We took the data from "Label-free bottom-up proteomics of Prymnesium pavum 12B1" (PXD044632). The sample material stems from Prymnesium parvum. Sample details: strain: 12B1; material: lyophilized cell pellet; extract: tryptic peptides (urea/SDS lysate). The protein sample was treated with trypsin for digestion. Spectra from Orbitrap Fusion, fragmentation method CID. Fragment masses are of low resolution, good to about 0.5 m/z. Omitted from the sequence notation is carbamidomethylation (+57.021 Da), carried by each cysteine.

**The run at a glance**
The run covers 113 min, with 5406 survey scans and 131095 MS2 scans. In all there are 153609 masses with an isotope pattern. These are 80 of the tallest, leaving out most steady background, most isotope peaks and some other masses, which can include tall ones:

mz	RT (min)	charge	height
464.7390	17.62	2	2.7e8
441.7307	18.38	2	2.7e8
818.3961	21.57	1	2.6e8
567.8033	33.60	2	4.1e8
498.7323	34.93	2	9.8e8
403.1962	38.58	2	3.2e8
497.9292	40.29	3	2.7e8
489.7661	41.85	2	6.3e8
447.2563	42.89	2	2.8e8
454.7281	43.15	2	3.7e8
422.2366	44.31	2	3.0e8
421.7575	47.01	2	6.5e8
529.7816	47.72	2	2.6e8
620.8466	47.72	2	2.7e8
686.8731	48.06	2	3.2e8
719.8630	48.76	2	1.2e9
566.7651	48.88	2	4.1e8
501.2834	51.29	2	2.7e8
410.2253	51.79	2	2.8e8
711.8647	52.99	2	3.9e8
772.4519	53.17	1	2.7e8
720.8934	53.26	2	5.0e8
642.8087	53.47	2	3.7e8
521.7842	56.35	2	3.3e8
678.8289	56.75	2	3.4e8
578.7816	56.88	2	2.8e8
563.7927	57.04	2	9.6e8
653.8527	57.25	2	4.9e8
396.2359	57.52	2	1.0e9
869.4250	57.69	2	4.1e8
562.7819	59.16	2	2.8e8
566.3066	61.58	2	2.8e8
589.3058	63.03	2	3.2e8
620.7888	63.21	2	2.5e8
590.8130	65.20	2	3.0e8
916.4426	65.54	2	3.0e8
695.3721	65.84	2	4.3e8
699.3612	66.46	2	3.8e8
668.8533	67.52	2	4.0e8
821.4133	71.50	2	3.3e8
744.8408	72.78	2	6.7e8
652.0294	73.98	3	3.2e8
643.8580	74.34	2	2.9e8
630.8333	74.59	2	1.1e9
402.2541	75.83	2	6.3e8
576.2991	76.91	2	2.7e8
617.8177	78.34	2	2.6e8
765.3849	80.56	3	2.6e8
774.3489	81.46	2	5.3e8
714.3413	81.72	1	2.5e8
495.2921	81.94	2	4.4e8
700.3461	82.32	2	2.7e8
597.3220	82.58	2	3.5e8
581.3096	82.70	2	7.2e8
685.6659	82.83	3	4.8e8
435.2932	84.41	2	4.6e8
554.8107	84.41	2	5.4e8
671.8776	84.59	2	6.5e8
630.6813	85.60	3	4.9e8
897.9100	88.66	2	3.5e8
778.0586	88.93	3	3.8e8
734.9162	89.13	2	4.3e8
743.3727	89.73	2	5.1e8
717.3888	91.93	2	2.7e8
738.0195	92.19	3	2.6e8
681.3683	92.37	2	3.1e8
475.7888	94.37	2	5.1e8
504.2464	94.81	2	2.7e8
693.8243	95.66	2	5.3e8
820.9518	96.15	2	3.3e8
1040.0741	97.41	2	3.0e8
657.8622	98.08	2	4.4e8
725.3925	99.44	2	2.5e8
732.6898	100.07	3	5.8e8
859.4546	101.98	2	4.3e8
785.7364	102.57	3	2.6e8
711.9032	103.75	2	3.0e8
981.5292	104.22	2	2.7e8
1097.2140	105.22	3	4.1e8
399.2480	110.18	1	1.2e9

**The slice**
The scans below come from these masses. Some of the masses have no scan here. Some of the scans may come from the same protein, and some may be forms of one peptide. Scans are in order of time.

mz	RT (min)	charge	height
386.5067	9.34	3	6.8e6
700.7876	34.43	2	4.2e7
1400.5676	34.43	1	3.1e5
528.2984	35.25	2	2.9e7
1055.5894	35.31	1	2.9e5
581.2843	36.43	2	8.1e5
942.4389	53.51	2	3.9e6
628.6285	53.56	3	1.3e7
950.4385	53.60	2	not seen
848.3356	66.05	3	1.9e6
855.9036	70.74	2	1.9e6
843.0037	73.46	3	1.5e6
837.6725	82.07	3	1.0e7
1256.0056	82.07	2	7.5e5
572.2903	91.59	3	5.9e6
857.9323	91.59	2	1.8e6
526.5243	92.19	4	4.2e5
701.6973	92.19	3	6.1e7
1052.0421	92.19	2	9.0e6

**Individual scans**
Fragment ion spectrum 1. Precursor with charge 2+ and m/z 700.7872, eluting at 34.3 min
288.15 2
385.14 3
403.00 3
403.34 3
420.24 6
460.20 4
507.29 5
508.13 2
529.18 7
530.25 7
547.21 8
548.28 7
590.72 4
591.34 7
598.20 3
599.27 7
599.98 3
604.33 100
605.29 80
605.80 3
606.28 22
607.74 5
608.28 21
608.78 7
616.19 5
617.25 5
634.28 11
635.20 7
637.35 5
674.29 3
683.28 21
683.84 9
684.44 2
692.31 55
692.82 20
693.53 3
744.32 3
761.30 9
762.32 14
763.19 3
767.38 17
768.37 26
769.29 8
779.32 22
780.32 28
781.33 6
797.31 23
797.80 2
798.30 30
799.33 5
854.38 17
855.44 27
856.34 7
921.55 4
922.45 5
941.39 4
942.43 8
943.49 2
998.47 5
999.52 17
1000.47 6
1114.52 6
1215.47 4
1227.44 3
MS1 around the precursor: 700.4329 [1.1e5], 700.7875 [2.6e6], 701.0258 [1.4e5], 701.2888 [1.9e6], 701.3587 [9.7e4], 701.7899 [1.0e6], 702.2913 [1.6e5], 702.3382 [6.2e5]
Top hit: GETDGSSYPSGGMR
Chance of being right: 0.99
Matched peaks:
  385.14 b4-H2O
  420.24 y4
  460.20 b5
  507.29 y5
  508.13 y5 isotope
  529.18 b6-H2O
  547.21 b6
  604.33 y6
  607.74 y12 2+
  616.19 b7-H2O
  634.28 b7
  767.38 y7
  779.32 b8-H2O
  797.31 b8
  854.38 y8
  941.39 y9
  998.47 y10

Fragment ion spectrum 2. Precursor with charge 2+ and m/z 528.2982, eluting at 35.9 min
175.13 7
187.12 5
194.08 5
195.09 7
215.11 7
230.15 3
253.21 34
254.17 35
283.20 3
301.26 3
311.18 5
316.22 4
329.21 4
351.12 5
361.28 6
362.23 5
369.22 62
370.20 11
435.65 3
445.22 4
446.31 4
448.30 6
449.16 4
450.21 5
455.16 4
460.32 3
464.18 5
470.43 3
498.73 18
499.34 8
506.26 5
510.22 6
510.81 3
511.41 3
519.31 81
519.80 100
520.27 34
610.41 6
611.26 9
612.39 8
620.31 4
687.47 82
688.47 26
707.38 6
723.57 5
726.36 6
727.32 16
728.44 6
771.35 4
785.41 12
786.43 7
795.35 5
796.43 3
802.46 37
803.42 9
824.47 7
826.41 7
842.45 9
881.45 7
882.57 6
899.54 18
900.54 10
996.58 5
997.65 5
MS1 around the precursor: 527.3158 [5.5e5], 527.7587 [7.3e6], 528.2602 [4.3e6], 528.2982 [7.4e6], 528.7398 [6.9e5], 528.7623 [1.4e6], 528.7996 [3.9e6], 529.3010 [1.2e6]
Top hit: RPDLQLTGR
Chance of being right: 0.99
Matched peaks:
  175.13 y1
  254.17 b2
  316.22 y3-NH3
  351.12 b3-H2O
  369.22 b3
  370.20 b3 isotope
  519.31 precursor-H2O 2+
  610.41 b5
  687.47 y6
  688.47 y6 isotope
  723.57 b6
  785.41 y7-NH3
  786.43 y7-NH3 isotope
  802.46 y7
  803.42 y7 isotope
  824.47 b7
  899.54 y8
  900.54 y8 isotope

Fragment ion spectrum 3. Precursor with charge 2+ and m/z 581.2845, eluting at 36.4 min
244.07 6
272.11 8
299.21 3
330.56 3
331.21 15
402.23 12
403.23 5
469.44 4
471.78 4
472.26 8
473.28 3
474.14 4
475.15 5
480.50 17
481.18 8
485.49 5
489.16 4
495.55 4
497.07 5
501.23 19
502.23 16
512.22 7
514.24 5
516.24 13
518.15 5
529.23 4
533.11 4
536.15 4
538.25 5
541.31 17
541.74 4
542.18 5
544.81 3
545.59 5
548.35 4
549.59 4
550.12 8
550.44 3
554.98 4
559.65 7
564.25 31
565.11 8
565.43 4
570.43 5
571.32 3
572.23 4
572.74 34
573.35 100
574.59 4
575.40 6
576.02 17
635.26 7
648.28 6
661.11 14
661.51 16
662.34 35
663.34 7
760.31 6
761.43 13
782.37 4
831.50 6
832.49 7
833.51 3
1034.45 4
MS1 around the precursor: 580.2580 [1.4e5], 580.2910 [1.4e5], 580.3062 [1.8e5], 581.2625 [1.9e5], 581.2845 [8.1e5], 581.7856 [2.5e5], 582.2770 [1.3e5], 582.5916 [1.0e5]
Top hit: AMQAVSNEGVR
Chance of being right: 0.99
Matched peaks:
  331.21 b3 or y3
  402.23 b4
  480.50 y9 2+
  501.23 b5
  572.74 precursor-H2O 2+
  661.51 y6

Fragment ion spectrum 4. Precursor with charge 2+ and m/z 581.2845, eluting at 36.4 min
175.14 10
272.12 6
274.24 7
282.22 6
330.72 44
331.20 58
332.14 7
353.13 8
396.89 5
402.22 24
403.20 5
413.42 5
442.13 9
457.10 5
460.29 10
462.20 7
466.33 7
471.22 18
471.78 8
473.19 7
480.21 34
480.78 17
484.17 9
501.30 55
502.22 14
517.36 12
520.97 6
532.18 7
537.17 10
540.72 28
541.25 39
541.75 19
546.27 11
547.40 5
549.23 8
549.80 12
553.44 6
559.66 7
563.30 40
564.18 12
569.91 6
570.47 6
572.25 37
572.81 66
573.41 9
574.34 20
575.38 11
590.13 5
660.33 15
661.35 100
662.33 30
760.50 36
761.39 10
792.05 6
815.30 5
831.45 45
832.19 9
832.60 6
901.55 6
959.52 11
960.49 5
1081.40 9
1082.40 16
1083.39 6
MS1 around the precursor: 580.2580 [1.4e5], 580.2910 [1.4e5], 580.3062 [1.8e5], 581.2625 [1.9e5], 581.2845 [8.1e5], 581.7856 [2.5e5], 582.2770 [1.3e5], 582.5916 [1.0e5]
Same precursor as scan 3 and at about the same time. Shared peaks include scan 3's b4, b5, y6 and y9 2+.
Top hit: AMQAVSNEGVR
Chance of being right: 0.99
Matched peaks:
  175.14 y1 or a2
  274.24 y2
  331.20 y3 or b3
  402.22 b4
  403.20 b4 isotope
  460.29 y4
  480.21 y9 2+
  484.17 b5-NH3
  501.30 b5
  502.22 b5 isotope
  572.25 precursor-H2O 2+
  574.34 y5
  661.35 y6
  662.33 y6 isotope
  760.50 y7
  761.39 y7 isotope
  831.45 y8
  959.52 y9
  960.49 y9 isotope

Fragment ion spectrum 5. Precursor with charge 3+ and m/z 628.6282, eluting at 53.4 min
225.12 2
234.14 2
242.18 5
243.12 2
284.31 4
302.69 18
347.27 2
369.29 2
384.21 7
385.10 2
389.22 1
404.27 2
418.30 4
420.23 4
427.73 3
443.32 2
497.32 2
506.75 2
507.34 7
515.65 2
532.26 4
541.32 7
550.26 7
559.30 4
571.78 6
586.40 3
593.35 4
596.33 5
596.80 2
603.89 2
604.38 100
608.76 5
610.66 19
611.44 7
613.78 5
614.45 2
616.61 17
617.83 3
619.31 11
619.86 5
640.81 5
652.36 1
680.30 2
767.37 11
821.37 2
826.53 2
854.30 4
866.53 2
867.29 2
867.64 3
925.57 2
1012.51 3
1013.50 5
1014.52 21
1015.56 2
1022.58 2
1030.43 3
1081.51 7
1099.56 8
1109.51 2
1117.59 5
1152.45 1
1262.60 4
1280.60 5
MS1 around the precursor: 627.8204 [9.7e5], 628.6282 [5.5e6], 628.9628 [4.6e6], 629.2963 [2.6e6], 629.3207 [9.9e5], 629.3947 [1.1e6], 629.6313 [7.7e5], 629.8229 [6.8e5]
Compared with scan 1, the neutral mass is about 483.30 Da heavier. Shared peaks include scan 1's y4, y5, y6, y7 and y8. Shifted by that mass: scan 1's b6 to 1030.43 (b10 here), b7 to 1117.59 (b11 here), b8 to 1280.60 (b12 here).
Top hit: ELLKGETDGSSYPSGGMR
Chance of being right: 0.90
Matched peaks:
  302.69 y6 2+
  384.21 y7 2+
  420.23 y4
  427.73 y8 2+
  506.75 b10-H2O 2+
  507.34 y5
  541.32 b5
  550.26 b11-H2O 2+
  559.30 b11 2+
  604.38 y6
  640.81 b12 2+
  767.37 y7
  854.30 y8
  925.57 b9-H2O
  1012.51 b10-H2O
  1013.50 b10-NH3
  1030.43 b10
  1099.56 b11-H2O
  1117.59 b11
  1262.60 b12-H2O
  1280.60 b12

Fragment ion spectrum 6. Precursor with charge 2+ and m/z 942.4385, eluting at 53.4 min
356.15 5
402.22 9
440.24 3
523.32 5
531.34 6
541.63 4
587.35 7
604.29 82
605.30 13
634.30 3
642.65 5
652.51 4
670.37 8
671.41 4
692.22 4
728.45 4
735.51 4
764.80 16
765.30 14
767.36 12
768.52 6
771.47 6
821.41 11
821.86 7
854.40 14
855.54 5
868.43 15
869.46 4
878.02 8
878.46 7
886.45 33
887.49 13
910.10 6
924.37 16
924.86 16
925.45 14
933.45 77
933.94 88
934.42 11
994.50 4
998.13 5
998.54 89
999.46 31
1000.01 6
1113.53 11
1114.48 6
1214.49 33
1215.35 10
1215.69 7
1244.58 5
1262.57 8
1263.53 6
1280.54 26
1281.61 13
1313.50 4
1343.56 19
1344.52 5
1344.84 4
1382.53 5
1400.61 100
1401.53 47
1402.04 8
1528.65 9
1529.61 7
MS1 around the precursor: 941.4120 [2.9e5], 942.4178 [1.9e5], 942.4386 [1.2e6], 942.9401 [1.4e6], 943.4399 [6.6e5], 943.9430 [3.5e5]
The same neutral mass as scan 5, in a different charge state and at about the same time. Shared peaks include that scan's b12, y6, y7 and y8.
Top hit: ELLKGETDGSSYPSGGMR
Chance of being right: 0.99
Matched peaks:
  356.15 b3
  402.22 y4-H2O
  523.32 b5-H2O
  587.35 y6-NH3
  604.29 y6
  605.30 y6 isotope
  652.51 b6-H2O
  670.37 b6
  671.41 b6 isotope
  764.80 y15 2+
  767.36 y7
  768.52 y7 isotope
  771.47 b7
  821.41 y16 2+
  854.40 y8
  855.54 y8 isotope
  868.43 b8-H2O
  878.02 y17 2+
  886.45 b8
  887.49 b8 isotope
  924.37 y9-NH3
  933.94 precursor-H2O 2+
  998.54 y10
  999.46 y10 isotope
  1113.53 y11
  1114.48 y11 isotope
  1214.49 y12
  1215.35 y12 isotope
  1262.57 b12-H2O
  1280.54 b12
  1281.61 b12 isotope
  1343.56 y13
  1344.52 y13 isotope
  1382.53 y14-H2O
  1400.61 y14
  1401.53 y14 isotope
  1528.65 y15
  1529.61 y15 isotope

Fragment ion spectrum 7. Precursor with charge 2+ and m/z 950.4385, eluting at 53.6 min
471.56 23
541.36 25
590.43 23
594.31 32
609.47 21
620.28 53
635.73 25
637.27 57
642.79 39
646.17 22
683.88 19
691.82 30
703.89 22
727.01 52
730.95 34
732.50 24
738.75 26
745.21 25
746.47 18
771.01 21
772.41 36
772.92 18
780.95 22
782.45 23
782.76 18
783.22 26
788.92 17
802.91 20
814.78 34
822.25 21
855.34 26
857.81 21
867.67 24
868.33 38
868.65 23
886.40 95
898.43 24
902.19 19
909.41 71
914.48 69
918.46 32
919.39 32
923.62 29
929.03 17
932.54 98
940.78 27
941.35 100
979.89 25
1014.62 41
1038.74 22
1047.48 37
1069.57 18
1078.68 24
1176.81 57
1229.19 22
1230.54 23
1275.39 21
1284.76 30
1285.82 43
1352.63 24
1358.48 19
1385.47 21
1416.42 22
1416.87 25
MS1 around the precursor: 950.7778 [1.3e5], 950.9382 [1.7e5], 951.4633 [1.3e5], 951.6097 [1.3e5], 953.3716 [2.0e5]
Compared with scan 5, this peptide measures about 16.00 Da heavier. Shared peaks include scan 5's b5. Moved by the same mass: that scan's y6 to 620.28, y7 to 783.22.
Top hit: ELLKGETDGSSYPSGGM(ox)R
Chance of being right: 0.99
Matched peaks:
  541.36 b5
  620.28 y6
  772.92 y15 2+
  783.22 y7
  868.33 b8-H2O
  886.40 b8
  941.35 precursor-H2O 2+
  1014.62 y10
  1230.54 y12
  1416.42 y14

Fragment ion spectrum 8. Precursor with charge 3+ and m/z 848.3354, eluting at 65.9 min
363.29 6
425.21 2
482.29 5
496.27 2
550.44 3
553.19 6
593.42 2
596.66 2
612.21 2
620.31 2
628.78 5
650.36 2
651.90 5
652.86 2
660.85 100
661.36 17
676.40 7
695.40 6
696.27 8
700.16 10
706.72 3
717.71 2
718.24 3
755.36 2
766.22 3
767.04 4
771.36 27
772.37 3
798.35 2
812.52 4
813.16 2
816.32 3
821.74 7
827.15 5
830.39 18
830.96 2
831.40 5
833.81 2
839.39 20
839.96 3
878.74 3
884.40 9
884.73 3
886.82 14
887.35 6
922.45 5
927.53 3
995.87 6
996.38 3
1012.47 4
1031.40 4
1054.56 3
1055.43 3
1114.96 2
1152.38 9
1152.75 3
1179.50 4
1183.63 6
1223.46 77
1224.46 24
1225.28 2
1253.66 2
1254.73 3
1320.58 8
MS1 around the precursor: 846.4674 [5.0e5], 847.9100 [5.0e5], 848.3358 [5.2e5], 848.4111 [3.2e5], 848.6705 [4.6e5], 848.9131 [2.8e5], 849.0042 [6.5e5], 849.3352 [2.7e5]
Top hit: GQEMCDHYMAPPNQLAM(ox)ACM(ox)R
Chance of being right: 0.99
Matched peaks:
  482.29 y3
  553.19 y4
  660.85 b11 2+ or y11 2+
  696.27 y12 2+
  771.36 y6
  772.37 y6 isotope
  830.39 b14 2+
  884.40 y7
  886.82 b15 2+
  922.45 b16 2+
  995.87 b17 2+
  1012.47 y8
  1031.40 b18 2+
  1114.96 y18 2+
  1152.38 b9
  1179.50 y19 2+
  1223.46 b10 or y10

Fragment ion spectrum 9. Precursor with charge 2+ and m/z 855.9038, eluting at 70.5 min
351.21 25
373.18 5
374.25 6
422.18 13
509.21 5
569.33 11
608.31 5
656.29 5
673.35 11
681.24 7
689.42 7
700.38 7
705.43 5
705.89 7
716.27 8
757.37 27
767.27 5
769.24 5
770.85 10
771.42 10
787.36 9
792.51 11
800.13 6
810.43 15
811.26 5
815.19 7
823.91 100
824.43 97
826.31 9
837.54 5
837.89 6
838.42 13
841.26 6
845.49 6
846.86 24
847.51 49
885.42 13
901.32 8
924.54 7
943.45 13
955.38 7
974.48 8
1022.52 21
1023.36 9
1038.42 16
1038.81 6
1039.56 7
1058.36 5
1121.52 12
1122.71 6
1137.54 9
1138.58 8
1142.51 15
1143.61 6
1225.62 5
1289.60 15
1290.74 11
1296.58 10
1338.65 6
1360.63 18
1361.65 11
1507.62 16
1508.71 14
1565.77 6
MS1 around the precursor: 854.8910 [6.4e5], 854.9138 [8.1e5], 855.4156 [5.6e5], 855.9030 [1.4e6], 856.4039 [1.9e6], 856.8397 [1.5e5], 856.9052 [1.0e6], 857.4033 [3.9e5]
Top hit: LGMSGQVHNAM(ox)FAFGK
Chance of being right: 0.90
Also possible: LGM(ox)SGQVHNAMFAFGK [0.05]
Matched peaks, taking the likeliest candidate:
  351.21 y3
  422.18 y4
  569.33 y5
  656.29 b7-NH3
  673.35 b7
  705.43 y13 2+
  716.27 y6
  770.85 y14 2+
  787.36 y7
  810.43 b8
  811.26 b8 isotope
  846.86 precursor-H2O 2+
  901.32 y8
  924.54 b9
  1038.42 y9
  1137.54 y10
  1142.51 b11
  1143.61 b11 isotope
  1289.60 b12
  1290.74 b12 isotope
  1360.63 b13
  1361.65 b13 isotope
  1507.62 b14
  1508.71 b14 isotope

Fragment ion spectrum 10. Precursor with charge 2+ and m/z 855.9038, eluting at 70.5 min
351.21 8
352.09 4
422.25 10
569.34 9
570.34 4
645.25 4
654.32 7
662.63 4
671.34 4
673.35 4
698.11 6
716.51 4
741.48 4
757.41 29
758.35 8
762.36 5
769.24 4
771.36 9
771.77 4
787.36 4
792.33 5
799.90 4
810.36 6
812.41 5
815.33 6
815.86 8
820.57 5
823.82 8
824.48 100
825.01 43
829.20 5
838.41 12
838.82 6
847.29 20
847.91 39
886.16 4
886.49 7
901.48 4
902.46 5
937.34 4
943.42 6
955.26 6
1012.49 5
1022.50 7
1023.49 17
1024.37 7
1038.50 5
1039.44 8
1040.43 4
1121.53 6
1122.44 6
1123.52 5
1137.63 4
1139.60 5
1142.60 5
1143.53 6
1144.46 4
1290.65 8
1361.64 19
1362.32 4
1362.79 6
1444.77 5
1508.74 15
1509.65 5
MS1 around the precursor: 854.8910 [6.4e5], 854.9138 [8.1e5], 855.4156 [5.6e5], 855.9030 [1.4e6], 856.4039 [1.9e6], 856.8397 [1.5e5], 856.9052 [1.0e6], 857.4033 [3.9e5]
The same precursor as scan 9 and at about the same time. Recurring here: scan 9's y3, y4, y5, y6, y7, y8, y9 and y10.
Top hit: LGMSGQVHNAM(ox)FAFGK
Chance of being right: 0.90
Matched peaks:
  351.21 y3
  422.25 y4
  569.34 y5
  570.34 y5 isotope
  673.35 b7
  716.51 y6
  787.36 y7
  792.33 b8-H2O
  810.36 b8
  901.48 y8
  1038.50 y9
  1137.63 y10
  1142.60 b11

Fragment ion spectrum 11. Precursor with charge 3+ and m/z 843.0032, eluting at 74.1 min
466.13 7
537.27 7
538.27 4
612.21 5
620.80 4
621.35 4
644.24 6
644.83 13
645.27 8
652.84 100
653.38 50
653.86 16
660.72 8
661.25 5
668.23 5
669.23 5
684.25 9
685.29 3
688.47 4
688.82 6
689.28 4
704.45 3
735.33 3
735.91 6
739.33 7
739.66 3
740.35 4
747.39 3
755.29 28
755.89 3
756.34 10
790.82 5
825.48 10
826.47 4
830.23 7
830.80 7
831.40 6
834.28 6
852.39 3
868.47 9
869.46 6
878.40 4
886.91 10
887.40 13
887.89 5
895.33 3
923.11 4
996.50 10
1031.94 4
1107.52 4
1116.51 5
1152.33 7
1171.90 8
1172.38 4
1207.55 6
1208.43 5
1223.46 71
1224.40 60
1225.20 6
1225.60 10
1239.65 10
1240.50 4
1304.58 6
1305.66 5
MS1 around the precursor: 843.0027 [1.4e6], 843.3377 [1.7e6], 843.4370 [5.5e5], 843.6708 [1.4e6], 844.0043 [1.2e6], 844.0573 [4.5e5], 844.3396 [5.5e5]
Compared with scan 8, this peptide measures about 16.00 Da lighter. The peaks in common include scan 8's b9 and b15 2+. Shifted by that mass: that scan's y3 to 466.13, y4 to 537.27, y6 to 755.29, y7 to 868.47, y8 to 996.50.
Top hit: GQEMCDHYMAPPNQLAM(ox)ACMR
Chance of being right: 0.98
Matched peaks:
  466.13 y3
  537.27 y4
  612.21 b10 2+
  652.84 y11 2+
  660.72 b11 2+
  684.25 y5
  685.29 y5 isotope
  688.47 y12 2+
  755.29 y6
  868.47 y7
  869.46 y7 isotope
  886.91 b15 2+
  996.50 y8
  1152.33 b9
  1171.90 y19 2+
  1207.55 y10
  1208.43 y10 isotope
  1223.46 b10
  1224.40 b10 isotope
  1304.58 y11
  1305.66 y11 isotope

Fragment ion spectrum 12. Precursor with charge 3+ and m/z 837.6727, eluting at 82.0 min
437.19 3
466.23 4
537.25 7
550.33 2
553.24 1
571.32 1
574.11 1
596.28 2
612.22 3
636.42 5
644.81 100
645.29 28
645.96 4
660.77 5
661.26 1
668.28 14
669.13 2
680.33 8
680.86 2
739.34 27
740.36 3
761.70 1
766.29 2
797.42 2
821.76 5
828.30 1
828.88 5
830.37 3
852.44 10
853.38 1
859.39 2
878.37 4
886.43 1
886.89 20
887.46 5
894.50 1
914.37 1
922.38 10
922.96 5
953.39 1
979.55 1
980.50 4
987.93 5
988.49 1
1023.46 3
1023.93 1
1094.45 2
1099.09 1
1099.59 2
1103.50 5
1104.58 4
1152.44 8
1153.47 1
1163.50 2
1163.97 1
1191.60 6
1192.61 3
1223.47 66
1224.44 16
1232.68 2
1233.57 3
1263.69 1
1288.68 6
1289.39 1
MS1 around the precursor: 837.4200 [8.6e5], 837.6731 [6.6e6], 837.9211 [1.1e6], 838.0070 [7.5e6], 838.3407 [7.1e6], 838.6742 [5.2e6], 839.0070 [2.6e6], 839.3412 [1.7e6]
Relative to scan 11, this peptide measures about 15.99 Da lighter. Recurring here: that scan's b9, b10, b10 2+, b11 2+, b15 2+, y3 and y4. Shifted by that mass: that scan's y5 to 668.28, y6 to 739.34, y7 to 852.44, y8 to 980.50, y10 to 1191.60.
Top hit: GQEMCDHYMAPPNQLAMACMR
Chance of being right: 0.99
Matched peaks:
  466.23 y3
  537.25 y4
  596.28 y10 2+
  612.22 b10 2+
  644.81 y11 2+
  660.77 b11 2+
  668.28 y5
  669.13 y5 isotope
  680.33 y12 2+
  739.34 y6
  740.36 y6 isotope
  766.29 b13 2+
  852.44 y7
  853.38 y7 isotope
  886.89 b15 2+
  922.38 b16 2+
  980.50 y8
  987.93 b17 2+
  1023.46 b18 2+
  1103.50 b19 2+
  1152.44 b9
  1153.47 b9 isotope
  1163.50 y19 2+
  1191.60 y10
  1192.61 y10 isotope
  1223.47 b10
  1224.44 b10 isotope
  1288.68 y11

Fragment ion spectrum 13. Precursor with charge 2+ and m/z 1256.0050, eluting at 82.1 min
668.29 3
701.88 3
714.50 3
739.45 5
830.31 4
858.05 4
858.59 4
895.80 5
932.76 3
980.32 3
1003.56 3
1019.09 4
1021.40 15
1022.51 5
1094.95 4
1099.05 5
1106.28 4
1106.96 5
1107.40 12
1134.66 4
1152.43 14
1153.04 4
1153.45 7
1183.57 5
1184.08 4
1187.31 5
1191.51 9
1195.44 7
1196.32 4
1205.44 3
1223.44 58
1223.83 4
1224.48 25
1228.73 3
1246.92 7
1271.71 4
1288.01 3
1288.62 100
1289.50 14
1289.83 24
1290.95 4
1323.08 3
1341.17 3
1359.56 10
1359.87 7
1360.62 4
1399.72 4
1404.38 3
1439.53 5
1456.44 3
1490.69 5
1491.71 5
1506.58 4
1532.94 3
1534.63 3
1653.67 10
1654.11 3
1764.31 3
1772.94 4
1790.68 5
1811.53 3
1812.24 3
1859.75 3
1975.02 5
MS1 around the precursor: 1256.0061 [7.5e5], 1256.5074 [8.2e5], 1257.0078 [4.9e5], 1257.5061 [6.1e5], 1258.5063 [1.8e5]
The same neutral mass as scan 12, at another charge and at about the same time. The peaks in common include scan 12's b9, b10, y5, y6, y8, y10 and y11.
Top hit: GQEMCDHYMAPPNQLAMACMR
Chance of being right: 0.99
Matched peaks:
  668.29 y5
  739.45 y6
  980.32 y8
  1021.40 b8
  1022.51 b8 isotope
  1099.05 y18 2+
  1152.43 b9
  1191.51 y10
  1195.44 a10
  1205.44 b10-H2O
  1223.44 b10
  1271.71 y11-NH3
  1288.62 y11
  1289.50 y11 isotope
  1359.56 y12
  1490.69 y13
  1491.71 y13 isotope
  1653.67 y14
  1790.68 y15
  1975.02 b17

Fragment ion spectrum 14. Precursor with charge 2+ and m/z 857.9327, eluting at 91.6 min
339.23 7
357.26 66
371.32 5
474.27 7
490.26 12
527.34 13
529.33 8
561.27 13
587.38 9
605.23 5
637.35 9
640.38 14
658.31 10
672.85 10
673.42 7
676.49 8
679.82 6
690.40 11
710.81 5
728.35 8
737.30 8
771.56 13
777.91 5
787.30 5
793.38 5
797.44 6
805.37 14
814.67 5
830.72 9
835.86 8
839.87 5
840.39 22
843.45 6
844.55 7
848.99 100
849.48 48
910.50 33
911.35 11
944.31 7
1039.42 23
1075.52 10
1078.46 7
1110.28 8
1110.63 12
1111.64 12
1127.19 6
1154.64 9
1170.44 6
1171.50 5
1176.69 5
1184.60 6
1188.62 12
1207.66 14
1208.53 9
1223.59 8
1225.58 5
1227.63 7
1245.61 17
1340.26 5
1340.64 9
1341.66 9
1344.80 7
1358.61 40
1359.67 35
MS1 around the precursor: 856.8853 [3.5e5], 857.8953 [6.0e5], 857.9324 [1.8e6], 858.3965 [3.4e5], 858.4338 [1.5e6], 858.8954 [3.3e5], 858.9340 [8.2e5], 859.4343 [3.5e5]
Top hit: EIQHECFMLGIPLK
Chance of being right: 0.99
Matched peaks:
  339.23 y3-H2O
  357.26 y3
  371.32 b3
  490.26 b4-H2O
  527.34 y5
  637.35 b5
  640.38 y6
  672.85 y11 2+
  737.30 y12 2+
  771.56 y7
  793.38 y13 2+
  797.44 b6
  848.99 precursor-H2O 2+
  944.31 b7
  1075.52 b8
  1078.46 y9
  1170.44 b9-H2O
  1188.62 b9
  1207.66 y10
  1208.53 y10 isotope
  1227.63 b10-H2O
  1245.61 b10
  1340.64 b11-H2O
  1341.66 b11-NH3
  1344.80 y11
  1358.61 b11
  1359.67 b11 isotope

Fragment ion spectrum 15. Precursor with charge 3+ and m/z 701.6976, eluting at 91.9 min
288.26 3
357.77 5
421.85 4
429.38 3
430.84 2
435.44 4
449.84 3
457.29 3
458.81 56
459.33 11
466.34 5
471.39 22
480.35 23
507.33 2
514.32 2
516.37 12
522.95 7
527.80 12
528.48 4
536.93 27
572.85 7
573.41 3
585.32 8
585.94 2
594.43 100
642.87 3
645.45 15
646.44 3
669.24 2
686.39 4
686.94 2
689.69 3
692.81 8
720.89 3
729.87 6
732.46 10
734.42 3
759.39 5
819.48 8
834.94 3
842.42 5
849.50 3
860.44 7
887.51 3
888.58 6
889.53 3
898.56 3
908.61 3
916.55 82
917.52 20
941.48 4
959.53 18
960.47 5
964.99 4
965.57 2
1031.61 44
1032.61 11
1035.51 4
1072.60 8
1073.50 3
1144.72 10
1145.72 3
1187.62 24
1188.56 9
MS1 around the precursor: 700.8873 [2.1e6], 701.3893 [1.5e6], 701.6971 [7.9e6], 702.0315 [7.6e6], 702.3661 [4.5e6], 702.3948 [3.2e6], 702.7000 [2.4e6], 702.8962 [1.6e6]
Top hit: ATHTAGGYTVLDPSSPIFLR
Chance of being right: 0.99
Matched peaks:
  288.26 y2
  435.44 y3
  458.81 y8 2+
  471.39 b10-H2O 2+
  480.35 b10 2+
  516.37 y9 2+
  527.80 b11-H2O 2+
  536.93 b11 2+
  572.85 y10 2+
  594.43 b12 2+
  642.87 b13 2+
  645.45 y5
  646.44 y5 isotope
  686.39 b14 2+
  729.87 b15 2+
  732.46 y6
  759.39 b8
  819.48 y7
  834.94 b17 2+
  842.42 b9-H2O
  860.44 b9
  898.56 y8-H2O
  908.61 b18 2+
  916.55 y8
  917.52 y8 isotope
  941.48 b10-H2O
  959.53 b10
  960.47 b10 isotope
  964.99 b19 2+
  1031.61 y9
  1032.61 y9 isotope
  1072.60 b11
  1073.50 b11 isotope
  1144.72 y10
  1145.72 y10 isotope
  1187.62 b12
  1188.56 b12 isotope

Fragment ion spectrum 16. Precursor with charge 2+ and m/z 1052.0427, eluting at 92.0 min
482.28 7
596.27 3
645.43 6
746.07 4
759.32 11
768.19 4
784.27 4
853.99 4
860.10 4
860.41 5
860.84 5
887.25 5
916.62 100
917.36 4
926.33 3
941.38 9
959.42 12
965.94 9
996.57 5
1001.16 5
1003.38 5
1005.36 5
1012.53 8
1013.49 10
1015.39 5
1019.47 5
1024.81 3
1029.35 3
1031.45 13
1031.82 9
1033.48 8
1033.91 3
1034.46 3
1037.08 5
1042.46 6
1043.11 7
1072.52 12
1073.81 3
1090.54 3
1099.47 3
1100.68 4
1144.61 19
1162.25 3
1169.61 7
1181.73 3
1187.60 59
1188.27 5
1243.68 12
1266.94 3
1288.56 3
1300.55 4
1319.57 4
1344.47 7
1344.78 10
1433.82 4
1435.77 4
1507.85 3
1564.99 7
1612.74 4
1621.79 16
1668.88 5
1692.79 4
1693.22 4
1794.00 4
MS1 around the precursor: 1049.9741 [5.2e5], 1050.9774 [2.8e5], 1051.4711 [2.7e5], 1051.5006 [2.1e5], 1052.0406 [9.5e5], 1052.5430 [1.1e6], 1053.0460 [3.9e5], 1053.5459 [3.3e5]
The same neutral mass as scan 15, at another charge and at about the same time. Recurring here: that scan's b9, b10, b11, b12, y5, y8, y9 and y10.
Top hit: ATHTAGGYTVLDPSSPIFLR
Chance of being right: 0.99
Matched peaks:
  482.28 b5
  596.27 b7
  645.43 y5
  759.32 b8
  860.41 b9
  916.62 y8
  941.38 b10-H2O
  959.42 b10
  965.94 y18 2+
  1013.49 y9-H2O
  1031.45 y9
  1043.11 precursor-H2O 2+
  1072.52 b11
  1144.61 y10
  1169.61 b12-H2O
  1187.60 b12
  1243.68 y11
  1344.78 y12
  1507.85 y13
  1564.99 y14
  1621.79 y15
  1668.88 b17
  1794.00 y17

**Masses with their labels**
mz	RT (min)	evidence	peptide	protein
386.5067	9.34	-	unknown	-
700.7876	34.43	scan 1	GETDGSSYPSGGMR	GS catalytic domain-containing protein (A0AB34II45)
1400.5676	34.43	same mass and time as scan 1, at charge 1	GETDGSSYPSGGMR	GS catalytic domain-containing protein (A0AB34II45)
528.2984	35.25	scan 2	RPDLQLTGR	GS catalytic domain-containing protein (A0AB34II45)
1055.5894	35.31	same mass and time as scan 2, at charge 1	RPDLQLTGR	GS catalytic domain-containing protein (A0AB34II45)
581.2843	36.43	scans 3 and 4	AMQAVSNEGVR	GS catalytic domain-containing protein (A0AB34II45)
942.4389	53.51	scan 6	ELLKGETDGSSYPSGGMR	GS catalytic domain-containing protein (A0AB34II45)
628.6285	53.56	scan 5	ELLKGETDGSSYPSGGMR	GS catalytic domain-containing protein (A0AB34II45)
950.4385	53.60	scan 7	ELLKGETDGSSYPSGGM(ox)R	GS catalytic domain-containing protein (A0AB34II45)
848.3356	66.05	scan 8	GQEMCDHYMAPPNQLAM(ox)ACM(ox)R	GS catalytic domain-containing protein (A0AB34II45)
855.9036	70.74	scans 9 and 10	LGMSGQVHNAM(ox)FAFGK (site uncertain)	GS catalytic domain-containing protein (A0AB34II45)
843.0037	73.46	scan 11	GQEMCDHYMAPPNQLAM(ox)ACMR	GS catalytic domain-containing protein (A0AB34II45)
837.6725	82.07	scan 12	GQEMCDHYMAPPNQLAMACMR	GS catalytic domain-containing protein (A0AB34II45)
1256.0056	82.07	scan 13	GQEMCDHYMAPPNQLAMACMR	GS catalytic domain-containing protein (A0AB34II45)
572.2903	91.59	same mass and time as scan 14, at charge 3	EIQHECFMLGIPLK	GS catalytic domain-containing protein (A0AB34II45)
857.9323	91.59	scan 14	EIQHECFMLGIPLK	GS catalytic domain-containing protein (A0AB34II45)
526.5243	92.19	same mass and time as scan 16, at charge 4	ATHTAGGYTVLDPSSPIFLR	GS catalytic domain-containing protein (A0AB34II45)
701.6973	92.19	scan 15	ATHTAGGYTVLDPSSPIFLR	GS catalytic domain-containing protein (A0AB34II45)
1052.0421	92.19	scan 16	ATHTAGGYTVLDPSSPIFLR	GS catalytic domain-containing protein (A0AB34II45)

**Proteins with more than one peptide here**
- Scans 1, 2, 3, 4, 5, 6, 7, 8, 9, 10, 11, 12, 13, 14, 15 and 16: 8 peptides of GS catalytic domain-containing protein (AB1Y20_014018, A0AB34II45). These scans cover residues 102-117, 130-167, 194-204, 237-245 and 255-289 of its 707 residues.